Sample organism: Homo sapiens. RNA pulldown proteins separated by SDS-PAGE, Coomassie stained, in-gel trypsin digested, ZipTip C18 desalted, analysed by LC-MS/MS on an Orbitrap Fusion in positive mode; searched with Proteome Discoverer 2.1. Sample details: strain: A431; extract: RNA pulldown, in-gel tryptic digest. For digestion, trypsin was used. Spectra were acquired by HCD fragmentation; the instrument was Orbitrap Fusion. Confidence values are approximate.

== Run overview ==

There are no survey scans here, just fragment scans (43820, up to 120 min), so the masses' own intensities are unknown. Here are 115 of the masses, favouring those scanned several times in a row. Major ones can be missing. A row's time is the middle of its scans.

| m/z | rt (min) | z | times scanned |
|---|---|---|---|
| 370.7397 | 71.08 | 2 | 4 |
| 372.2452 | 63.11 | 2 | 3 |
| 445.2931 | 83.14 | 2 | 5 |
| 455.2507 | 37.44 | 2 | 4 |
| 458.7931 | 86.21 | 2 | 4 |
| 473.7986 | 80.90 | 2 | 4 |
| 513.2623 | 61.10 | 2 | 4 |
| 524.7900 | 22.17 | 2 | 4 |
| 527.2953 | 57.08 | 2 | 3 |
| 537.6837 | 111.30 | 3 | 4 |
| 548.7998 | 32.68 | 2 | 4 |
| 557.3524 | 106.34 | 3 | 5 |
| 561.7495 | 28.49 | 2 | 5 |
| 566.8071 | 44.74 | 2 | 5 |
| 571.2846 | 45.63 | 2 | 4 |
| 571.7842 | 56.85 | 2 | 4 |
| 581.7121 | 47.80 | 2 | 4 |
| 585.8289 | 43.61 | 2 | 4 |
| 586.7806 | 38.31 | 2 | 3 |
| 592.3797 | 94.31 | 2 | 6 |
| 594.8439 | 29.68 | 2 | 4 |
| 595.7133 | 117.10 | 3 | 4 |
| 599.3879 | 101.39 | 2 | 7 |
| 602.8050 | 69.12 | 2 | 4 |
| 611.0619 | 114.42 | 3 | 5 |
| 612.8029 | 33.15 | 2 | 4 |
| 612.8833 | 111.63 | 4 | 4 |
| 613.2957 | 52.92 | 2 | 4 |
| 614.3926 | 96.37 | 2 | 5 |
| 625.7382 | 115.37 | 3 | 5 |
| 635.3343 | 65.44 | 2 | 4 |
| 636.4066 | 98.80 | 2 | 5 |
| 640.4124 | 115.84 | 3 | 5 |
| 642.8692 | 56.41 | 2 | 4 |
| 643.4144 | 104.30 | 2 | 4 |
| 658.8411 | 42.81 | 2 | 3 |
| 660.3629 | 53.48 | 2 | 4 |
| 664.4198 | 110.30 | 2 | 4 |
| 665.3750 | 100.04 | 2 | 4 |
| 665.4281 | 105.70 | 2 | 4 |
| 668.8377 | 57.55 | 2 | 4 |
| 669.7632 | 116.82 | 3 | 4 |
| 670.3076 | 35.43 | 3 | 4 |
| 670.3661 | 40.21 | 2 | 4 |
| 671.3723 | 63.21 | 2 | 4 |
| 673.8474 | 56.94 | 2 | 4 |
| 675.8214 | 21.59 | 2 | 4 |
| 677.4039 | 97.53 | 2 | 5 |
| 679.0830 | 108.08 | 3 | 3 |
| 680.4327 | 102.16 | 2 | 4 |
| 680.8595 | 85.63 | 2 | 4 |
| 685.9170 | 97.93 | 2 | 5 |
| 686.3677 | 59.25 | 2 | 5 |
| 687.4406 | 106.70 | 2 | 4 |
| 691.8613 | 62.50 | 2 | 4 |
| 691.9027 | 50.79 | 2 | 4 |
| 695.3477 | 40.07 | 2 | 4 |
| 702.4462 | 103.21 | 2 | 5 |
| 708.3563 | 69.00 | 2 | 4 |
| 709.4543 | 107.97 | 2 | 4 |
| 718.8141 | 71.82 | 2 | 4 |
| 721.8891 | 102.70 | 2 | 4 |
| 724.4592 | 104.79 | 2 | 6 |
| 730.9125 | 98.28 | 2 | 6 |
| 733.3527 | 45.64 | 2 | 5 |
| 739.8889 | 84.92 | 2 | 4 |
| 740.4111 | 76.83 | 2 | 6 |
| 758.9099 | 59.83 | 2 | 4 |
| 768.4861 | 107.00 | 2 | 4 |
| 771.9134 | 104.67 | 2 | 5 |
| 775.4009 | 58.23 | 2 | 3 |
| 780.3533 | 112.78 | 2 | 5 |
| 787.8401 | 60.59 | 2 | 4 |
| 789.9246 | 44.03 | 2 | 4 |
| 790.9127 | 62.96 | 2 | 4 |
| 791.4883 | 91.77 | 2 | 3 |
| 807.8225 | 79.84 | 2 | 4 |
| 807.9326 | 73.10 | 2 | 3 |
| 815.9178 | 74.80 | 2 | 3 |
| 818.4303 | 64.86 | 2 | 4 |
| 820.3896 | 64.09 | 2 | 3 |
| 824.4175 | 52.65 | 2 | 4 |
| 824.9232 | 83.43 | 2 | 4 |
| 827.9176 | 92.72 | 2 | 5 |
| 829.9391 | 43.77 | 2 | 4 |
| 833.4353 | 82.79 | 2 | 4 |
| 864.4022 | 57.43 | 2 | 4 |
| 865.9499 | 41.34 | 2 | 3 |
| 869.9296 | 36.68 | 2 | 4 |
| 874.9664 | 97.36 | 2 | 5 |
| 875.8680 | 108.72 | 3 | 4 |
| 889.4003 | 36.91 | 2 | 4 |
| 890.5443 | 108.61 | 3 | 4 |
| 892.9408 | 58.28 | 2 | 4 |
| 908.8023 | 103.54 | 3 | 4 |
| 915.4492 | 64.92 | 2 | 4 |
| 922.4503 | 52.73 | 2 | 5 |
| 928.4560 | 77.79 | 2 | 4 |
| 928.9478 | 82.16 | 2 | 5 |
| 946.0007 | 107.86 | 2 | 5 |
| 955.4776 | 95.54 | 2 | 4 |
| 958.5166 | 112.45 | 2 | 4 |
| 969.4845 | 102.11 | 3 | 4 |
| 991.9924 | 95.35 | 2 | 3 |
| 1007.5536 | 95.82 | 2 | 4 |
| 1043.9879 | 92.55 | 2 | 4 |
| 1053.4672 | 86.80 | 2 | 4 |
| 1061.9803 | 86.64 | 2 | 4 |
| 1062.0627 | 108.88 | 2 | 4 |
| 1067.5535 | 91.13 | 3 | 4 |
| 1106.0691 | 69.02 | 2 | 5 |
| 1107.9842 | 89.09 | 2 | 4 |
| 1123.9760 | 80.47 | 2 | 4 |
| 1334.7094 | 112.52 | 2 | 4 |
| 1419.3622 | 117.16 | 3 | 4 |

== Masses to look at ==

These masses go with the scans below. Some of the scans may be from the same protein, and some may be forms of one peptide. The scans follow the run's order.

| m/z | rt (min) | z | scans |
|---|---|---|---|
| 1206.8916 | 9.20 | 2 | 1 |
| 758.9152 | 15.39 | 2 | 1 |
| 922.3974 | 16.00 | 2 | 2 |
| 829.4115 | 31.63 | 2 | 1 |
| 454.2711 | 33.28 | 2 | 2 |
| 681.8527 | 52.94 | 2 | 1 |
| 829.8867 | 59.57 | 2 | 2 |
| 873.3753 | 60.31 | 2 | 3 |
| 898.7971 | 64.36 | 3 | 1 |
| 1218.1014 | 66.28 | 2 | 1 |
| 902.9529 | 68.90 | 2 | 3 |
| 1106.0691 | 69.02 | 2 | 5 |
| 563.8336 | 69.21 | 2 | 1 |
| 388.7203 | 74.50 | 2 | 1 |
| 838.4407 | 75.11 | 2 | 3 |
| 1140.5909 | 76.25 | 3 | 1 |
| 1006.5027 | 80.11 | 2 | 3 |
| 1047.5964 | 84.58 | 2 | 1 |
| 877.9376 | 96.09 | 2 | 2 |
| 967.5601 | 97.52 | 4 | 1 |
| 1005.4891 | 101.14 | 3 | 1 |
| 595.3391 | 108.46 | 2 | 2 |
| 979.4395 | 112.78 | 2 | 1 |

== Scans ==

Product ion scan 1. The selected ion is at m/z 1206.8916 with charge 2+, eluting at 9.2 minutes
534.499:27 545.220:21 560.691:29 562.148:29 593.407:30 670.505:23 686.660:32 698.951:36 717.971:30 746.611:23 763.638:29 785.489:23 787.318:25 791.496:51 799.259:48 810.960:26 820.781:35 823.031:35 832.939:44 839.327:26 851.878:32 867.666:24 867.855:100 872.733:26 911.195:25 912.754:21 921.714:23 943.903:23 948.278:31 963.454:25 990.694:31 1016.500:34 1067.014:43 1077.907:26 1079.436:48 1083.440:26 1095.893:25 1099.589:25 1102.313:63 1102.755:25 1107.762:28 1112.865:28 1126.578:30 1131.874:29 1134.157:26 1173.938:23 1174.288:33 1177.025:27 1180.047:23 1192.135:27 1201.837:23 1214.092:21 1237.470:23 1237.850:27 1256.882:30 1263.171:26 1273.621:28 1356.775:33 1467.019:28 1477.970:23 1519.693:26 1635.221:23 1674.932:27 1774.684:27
Ions assigned: nothing assigned
Best hit: unknown

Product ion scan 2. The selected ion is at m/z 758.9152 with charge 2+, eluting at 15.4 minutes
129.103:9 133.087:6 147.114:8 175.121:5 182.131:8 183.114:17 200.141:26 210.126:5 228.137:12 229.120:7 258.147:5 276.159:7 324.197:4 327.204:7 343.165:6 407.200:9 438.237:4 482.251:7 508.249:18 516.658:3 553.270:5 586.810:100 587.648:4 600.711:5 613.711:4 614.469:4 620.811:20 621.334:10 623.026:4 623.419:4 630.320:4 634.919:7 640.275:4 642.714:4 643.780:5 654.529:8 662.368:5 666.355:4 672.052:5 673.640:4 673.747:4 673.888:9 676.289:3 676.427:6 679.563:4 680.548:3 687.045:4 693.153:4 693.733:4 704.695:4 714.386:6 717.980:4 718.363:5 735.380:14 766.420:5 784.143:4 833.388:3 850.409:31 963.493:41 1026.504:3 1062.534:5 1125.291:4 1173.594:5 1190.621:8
Ions assigned: 129.103: y1-H2O, 147.114: y1, 200.141: QV-CO internal, 228.137: QV internal, 229.120: LD internal, 258.147: y2-H2O, 276.159: y2, 343.165: LDN internal, 407.200: y3, 482.251: y8++, 508.249: y4, 586.810: y10-H2O++, 621.334: y5, 735.380: y6, 833.388: y7-NH3, 850.409: y7, 963.493: y8, 1173.594: y10-NH3, 1190.621: y10
Best hit: GLRQVLDNLTMEK, 90%

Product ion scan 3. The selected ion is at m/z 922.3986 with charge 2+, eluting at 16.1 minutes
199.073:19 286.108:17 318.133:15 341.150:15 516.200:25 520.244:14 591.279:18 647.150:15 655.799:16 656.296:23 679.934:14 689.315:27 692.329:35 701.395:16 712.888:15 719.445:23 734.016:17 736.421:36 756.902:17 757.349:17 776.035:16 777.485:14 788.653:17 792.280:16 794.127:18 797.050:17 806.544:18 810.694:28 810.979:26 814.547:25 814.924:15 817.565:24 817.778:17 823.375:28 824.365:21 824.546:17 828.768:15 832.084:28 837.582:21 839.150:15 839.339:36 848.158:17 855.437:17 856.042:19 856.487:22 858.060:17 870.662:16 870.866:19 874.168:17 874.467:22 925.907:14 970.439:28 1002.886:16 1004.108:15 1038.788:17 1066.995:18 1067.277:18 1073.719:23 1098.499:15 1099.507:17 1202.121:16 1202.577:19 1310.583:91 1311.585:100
Ions assigned: 199.073: b2-H2O, 286.108: b3-H2O, 318.133: SET internal, 341.150: PDQ internal, 516.200: b5-H2O, 520.244: y4, 591.279: y5, 655.799: y11++, 656.296: y11++ iso1, 692.329: y6, 823.375: y7, 970.439: y8, 1098.499: y9, 1099.507: y9 iso1, 1310.583: y11, 1311.585: y11 iso1
Best hit: ESSETPDQFMTADETR, 90%

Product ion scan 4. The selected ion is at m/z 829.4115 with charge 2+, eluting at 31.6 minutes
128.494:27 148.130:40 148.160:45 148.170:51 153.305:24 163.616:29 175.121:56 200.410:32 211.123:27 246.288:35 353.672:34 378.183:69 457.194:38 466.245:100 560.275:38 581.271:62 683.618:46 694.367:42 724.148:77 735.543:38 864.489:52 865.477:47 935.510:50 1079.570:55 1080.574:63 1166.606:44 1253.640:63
Ions assigned: nothing assigned
Best hit: unidentified

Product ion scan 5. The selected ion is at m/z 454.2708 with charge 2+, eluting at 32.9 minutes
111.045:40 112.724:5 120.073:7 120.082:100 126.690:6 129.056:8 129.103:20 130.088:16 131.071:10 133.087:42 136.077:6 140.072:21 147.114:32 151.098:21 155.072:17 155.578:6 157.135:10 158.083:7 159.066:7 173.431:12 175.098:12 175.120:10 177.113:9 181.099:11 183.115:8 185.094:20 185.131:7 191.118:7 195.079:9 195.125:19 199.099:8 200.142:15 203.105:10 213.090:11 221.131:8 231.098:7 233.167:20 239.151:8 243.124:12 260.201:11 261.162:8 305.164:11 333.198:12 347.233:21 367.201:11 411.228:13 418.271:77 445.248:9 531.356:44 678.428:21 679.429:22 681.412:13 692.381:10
Ions assigned: 120.082: immonium F, 129.103: y1-H2O, 130.088: y1-NH3, 147.114: y1, 213.090: b2-NH3, 260.201: y2, 347.233: y3, 418.271: y4, 678.428: y6
Best hit: QTLFASLK, 85%

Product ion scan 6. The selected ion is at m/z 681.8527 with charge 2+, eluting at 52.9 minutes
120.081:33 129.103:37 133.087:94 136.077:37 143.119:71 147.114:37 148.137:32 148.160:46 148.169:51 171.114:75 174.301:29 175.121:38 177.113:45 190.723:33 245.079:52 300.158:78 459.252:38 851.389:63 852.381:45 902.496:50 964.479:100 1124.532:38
Ions assigned: 120.081: immonium F, 136.077: immonium Y, 143.119: a2, 171.114: b2, 175.121: y1, 300.158: b3, 459.252: y3, 851.389: y6, 964.479: y7
Best hit: GLEVINDYHFR, 99%

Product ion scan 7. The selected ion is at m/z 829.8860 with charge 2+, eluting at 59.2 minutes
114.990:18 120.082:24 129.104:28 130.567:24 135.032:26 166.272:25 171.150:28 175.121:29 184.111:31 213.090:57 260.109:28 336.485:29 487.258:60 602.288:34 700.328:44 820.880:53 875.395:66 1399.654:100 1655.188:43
Ions assigned: 129.104: y1-H2O, 213.090: PD internal, 260.109: b2, 487.258: y5, 602.288: y6, 700.328: y13++, 820.880: precursor-H2O++, 875.395: y8, 1399.654: y13
Best hit: QMPDVNVSWDGEGPK, 90%

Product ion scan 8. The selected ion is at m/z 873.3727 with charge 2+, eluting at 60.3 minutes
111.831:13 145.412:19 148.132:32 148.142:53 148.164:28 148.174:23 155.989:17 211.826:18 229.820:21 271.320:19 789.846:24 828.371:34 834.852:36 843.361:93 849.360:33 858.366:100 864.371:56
Ions assigned: nothing assigned
Best hit: no confident match

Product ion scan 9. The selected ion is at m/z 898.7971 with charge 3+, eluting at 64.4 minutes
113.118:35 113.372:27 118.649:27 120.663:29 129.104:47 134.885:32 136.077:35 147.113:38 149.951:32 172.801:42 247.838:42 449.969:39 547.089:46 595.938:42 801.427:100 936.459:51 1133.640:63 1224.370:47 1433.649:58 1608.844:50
Ions assigned: nothing assigned
Best hit: unknown

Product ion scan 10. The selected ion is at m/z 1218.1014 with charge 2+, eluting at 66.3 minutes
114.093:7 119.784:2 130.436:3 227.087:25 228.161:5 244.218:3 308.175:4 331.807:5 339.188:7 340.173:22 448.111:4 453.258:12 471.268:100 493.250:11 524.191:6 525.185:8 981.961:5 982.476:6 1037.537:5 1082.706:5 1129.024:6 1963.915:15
Ions assigned: nothing assigned
Best hit: not identified

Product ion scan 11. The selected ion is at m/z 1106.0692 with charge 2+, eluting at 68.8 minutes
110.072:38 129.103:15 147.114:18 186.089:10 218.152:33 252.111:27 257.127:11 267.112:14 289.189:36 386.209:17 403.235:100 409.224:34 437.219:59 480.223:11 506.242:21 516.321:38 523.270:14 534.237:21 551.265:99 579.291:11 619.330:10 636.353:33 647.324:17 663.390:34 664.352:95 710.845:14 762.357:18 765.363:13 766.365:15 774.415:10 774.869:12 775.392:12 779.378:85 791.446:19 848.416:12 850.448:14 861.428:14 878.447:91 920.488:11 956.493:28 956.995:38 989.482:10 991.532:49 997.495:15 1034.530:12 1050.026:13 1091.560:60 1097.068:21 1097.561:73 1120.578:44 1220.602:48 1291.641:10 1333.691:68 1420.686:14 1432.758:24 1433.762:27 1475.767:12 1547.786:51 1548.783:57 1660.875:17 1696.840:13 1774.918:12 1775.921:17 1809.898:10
Ions assigned: 110.072: immonium H, 129.103: y1-H2O, 147.114: y1, 186.089: NA internal, 218.152: y2, 252.111: HN internal, 257.127: NAA internal, 267.112: EH internal, 289.189: y3, 386.209: y4-NH3, 403.235: y4, 409.224: a4, 437.219: b4, 480.223: HNID internal, 516.321: y5, 523.270: a5, 534.237: b5-NH3, 551.265: b5, 636.353: a6, 647.324: b6-NH3, 663.390: y6, 664.352: b6, 710.845: b13++, 762.357: b7-NH3, 766.365: b14-NH3++, 774.869: b14++, 779.378: b7, 791.446: y7, 848.416: b15++, 850.448: a8, 878.447: b8, 920.488: y8, 956.493: y17++, 956.995: y17++ iso1, 991.532: b9, 997.495: b18++, 1034.530: y9, 1091.560: y10, 1097.068: precursor-H2O++, 1097.561: precursor-NH3++, 1120.578: b10, 1220.602: y11, 1291.641: b12, 1333.691: y12, 1420.686: b13, 1432.758: y13, 1433.762: y13 iso1, 1547.786: y14, 1548.783: y14 iso1, 1660.875: y15, 1774.918: y16, 1775.921: y16 iso1
Best hit: LGEHNIDVLEGNEQFINAAK, 99%

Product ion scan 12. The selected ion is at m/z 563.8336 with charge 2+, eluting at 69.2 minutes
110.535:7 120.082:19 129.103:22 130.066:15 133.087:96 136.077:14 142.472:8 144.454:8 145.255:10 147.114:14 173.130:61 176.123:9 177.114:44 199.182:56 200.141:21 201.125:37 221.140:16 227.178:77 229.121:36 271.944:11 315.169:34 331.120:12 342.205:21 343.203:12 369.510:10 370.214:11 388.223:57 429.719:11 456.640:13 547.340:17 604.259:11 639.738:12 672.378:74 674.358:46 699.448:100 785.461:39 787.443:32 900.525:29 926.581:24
Ions assigned: 129.103: y1-H2O, 147.114: y1, 201.125: a2, 229.121: b2, 342.205: b3, 370.214: y4-H2O, 388.223: y4, 672.378: y7, 785.461: y8
Best hit: LDLLGNLPGSK, 99%

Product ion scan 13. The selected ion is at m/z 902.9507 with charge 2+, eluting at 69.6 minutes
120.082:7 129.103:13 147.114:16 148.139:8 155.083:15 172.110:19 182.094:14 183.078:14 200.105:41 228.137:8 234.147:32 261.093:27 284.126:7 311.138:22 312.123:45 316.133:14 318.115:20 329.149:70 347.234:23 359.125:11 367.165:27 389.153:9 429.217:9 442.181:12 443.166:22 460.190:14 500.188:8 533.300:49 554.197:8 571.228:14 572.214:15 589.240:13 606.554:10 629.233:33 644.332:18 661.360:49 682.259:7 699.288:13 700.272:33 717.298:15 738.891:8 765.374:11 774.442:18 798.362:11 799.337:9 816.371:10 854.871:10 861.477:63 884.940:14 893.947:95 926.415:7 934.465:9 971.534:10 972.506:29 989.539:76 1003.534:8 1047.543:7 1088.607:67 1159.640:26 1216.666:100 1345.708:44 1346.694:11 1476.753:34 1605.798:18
Ions assigned: 129.103: y1-H2O, 147.114: y1, 172.110: a2, 182.094: b2-H2O, 183.078: b2-NH3, 200.105: b2, 228.137: VQ internal, 234.147: y2, 261.093: EM internal, 311.138: b3-H2O, 312.123: b3-NH3, 318.115: MEG internal, 329.149: b3, 347.234: y3, 389.153: MEGA internal, 442.181: b4-H2O, 443.166: b4-NH3, 460.190: b4, 533.300: y5, 571.228: b5-H2O, 572.214: b5-NH3, 589.240: b5, 629.233: b6-NH3, 644.332: y6-NH3, 661.360: y6, 699.288: b7-H2O, 700.272: b7-NH3, 717.298: b7, 774.442: y7, 798.362: b8-H2O, 799.337: b8-NH3, 816.371: b8, 861.477: y8, 893.947: precursor-H2O++, 926.415: b9-H2O, 971.534: y9-H2O, 972.506: y9-NH3, 989.539: y9, 1088.607: y10, 1159.640: y11, 1216.666: y12, 1345.708: y13, 1476.753: y14, 1605.798: y15
Best hit: QAEMEGAVQSIQGELSK, 99%

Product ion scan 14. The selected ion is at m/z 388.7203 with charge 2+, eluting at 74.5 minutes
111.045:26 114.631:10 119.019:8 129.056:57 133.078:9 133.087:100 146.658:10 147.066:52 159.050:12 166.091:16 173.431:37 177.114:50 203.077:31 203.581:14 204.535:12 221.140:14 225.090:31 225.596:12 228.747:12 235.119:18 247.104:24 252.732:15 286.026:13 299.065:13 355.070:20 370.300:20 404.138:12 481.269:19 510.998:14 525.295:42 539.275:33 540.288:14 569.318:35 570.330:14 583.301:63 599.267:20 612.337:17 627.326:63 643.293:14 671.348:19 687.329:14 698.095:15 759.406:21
Ions assigned: nothing assigned
Best hit: unknown

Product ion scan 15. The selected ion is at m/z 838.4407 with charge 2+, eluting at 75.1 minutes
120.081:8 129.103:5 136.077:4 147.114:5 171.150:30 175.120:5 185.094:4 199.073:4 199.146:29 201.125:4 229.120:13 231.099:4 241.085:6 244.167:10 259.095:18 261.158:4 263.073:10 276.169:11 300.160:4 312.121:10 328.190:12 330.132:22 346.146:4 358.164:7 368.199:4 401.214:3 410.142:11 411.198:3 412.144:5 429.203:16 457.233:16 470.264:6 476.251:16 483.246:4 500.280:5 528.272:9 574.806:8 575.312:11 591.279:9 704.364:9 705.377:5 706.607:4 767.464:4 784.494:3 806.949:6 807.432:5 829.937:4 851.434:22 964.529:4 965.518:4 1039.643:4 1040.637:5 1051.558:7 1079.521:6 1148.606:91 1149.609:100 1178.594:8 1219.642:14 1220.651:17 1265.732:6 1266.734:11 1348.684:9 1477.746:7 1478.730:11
Ions assigned: 120.081: immonium F, 171.150: a2, 175.120: y1, 185.094: PS internal, 199.146: b2, 201.125: SI internal, 229.120: VE internal, 231.099: ET internal, 241.085: EE-H2O internal, 259.095: EE internal, 276.169: y2, 300.160: LDA internal, 312.121: EEA-H2O internal, 328.190: b3, 330.132: EEA internal, 358.164: VEE internal, 429.203: VEEA internal, 457.233: b4, 476.251: y4, 500.280: a5, 528.272: b5, 574.806: y10++, 575.312: y10++ iso1, 591.279: y5, 704.364: y6, 807.432: b8-H2O, 851.434: y7, 964.529: y8, 1051.558: y9, 1148.606: y10, 1149.609: y10 iso1, 1219.642: y11, 1220.651: y11 iso1, 1348.684: y12, 1477.746: y13
Best hit: VVEEAPSIFLDAETR, 99%

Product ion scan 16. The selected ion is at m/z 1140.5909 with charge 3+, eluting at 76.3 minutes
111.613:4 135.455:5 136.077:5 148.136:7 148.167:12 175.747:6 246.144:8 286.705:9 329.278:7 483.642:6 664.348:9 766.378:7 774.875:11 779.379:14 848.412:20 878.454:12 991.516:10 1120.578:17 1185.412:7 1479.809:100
Against scan 11, this peptide measures about 1208.63 Da heavier. Recurring here: that scan's b6, b7, b8, b10, b14++ and b15++.
Ions assigned: 664.348: b6, 774.875: b14++, 779.379: b7, 848.412: b15++, 878.454: b8, 1120.578: b10
Best hit: LGEHNIDVLEGNEQFINAAKIITHPNFNGNT, 60%

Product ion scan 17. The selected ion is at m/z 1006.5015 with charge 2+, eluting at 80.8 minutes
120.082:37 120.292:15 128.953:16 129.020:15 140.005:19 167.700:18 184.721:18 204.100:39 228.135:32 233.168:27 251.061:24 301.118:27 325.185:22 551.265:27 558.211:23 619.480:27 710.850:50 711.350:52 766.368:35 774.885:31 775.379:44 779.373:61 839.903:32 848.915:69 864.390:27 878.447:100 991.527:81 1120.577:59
Ions assigned: nothing assigned
Best hit: none found

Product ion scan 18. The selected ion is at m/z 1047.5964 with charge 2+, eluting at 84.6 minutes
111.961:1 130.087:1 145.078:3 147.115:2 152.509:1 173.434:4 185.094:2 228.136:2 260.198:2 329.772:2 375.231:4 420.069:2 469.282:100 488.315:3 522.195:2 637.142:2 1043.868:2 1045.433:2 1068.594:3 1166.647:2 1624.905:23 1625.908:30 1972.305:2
Ions assigned: 130.087: y1-NH3, 147.115: y1, 228.136: b2, 260.198: y2, 375.231: y3, 469.282: b4, 1625.908: y14
Best hit: NIQLPPLAFRQLEQADLK, 90%

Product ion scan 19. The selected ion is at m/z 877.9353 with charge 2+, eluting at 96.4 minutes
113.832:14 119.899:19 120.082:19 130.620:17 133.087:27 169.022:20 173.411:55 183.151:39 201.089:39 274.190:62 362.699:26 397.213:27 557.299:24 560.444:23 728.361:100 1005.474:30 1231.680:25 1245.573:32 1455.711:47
Ions assigned: nothing assigned
Best hit: no peptide assigned

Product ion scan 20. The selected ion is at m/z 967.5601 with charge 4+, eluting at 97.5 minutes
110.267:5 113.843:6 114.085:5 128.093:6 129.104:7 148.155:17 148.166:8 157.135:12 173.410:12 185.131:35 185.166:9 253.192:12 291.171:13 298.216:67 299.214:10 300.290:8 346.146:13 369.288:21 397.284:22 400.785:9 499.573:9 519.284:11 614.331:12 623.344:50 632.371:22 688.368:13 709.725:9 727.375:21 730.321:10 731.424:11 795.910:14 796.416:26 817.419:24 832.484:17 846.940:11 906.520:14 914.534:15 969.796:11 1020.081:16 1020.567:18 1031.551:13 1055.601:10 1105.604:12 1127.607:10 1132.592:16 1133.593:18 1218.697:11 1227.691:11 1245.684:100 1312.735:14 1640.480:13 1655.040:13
Ions assigned: nothing assigned
Best hit: no confident match

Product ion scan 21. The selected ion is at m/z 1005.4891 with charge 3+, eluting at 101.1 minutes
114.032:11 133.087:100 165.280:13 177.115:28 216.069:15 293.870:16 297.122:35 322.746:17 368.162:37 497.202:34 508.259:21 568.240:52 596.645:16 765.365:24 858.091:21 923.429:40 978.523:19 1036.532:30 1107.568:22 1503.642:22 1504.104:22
Ions assigned: 297.122: b3, 368.162: b4, 497.202: b5, 508.259: y4, 568.240: b6, 765.365: y6, 923.429: y8, 1036.532: y9, 1107.568: y10
Best hit: [-17.0265]-QQGAEAVQAQQLAEGASEQALSAQEGFER, 90%

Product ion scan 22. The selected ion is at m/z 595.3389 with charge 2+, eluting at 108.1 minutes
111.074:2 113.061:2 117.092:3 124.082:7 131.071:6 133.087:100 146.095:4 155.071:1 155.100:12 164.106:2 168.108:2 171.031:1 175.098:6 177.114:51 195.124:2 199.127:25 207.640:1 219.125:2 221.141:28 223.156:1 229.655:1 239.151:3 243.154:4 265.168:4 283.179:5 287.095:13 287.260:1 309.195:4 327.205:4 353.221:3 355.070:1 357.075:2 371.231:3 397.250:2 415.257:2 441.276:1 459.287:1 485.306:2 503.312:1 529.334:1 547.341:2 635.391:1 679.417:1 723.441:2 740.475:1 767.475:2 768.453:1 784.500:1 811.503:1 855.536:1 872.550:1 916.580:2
Ions assigned: nothing assigned
Best hit: no confident match

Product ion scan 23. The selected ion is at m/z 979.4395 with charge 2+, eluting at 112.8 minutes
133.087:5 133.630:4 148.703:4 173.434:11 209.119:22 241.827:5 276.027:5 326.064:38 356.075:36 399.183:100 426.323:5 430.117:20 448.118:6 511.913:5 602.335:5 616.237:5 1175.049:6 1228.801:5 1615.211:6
Ions assigned: nothing assigned
Best hit: unidentified

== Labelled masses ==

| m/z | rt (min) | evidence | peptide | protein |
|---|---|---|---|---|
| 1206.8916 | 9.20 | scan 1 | not assigned | - |
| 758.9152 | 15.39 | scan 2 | GLRQVLDNLTMEK | KRT9 (or a close relative) |
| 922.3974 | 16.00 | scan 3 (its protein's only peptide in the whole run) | ESSETPDQFMTADETR | CD44 (rests on one peptide) |
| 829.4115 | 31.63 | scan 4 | not assigned | - |
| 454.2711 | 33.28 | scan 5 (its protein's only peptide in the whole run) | QTLFASLK | KCNH2 (rests on one peptide) |
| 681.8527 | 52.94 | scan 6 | GLEVINDYHFR | IFI16 (or a close relative) |
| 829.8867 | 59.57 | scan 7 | QMPDVNVSWDGEGPK | PDHX |
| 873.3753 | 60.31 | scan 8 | not assigned | - |
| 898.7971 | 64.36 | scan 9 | not assigned | - |
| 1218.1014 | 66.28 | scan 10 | not assigned | - |
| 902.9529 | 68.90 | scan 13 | QAEMEGAVQSIQGELSK | CAVIN1 |
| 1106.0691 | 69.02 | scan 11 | LGEHNIDVLEGNEQFINAAK | Trypsin (P00761) of Sus scrofa, a contaminant |
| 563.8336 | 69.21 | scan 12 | LDLLGNLPGSK | MKI67 |
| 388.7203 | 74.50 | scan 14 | not assigned | - |
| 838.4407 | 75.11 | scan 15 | VVEEAPSIFLDAETR | PCCA |
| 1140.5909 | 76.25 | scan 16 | LGEHNIDVLEGNEQFINAAKIITHPNFNGNT (uncertain) | Trypsin (P00761) of Sus scrofa, a contaminant, if the peptide is right |
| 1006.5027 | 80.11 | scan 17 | not assigned | - |
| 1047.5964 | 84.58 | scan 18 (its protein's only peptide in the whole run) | NIQLPPLAFRQLEQADLK | PDE4D (rests on one peptide) |
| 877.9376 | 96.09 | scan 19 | not assigned | - |
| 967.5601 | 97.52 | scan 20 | not assigned | - |
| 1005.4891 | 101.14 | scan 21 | [-17.0265]-QQGAEAVQAQQLAEGASEQALSAQEGFER | LAMB3 |
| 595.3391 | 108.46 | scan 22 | not assigned | - |
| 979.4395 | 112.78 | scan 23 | not assigned | - |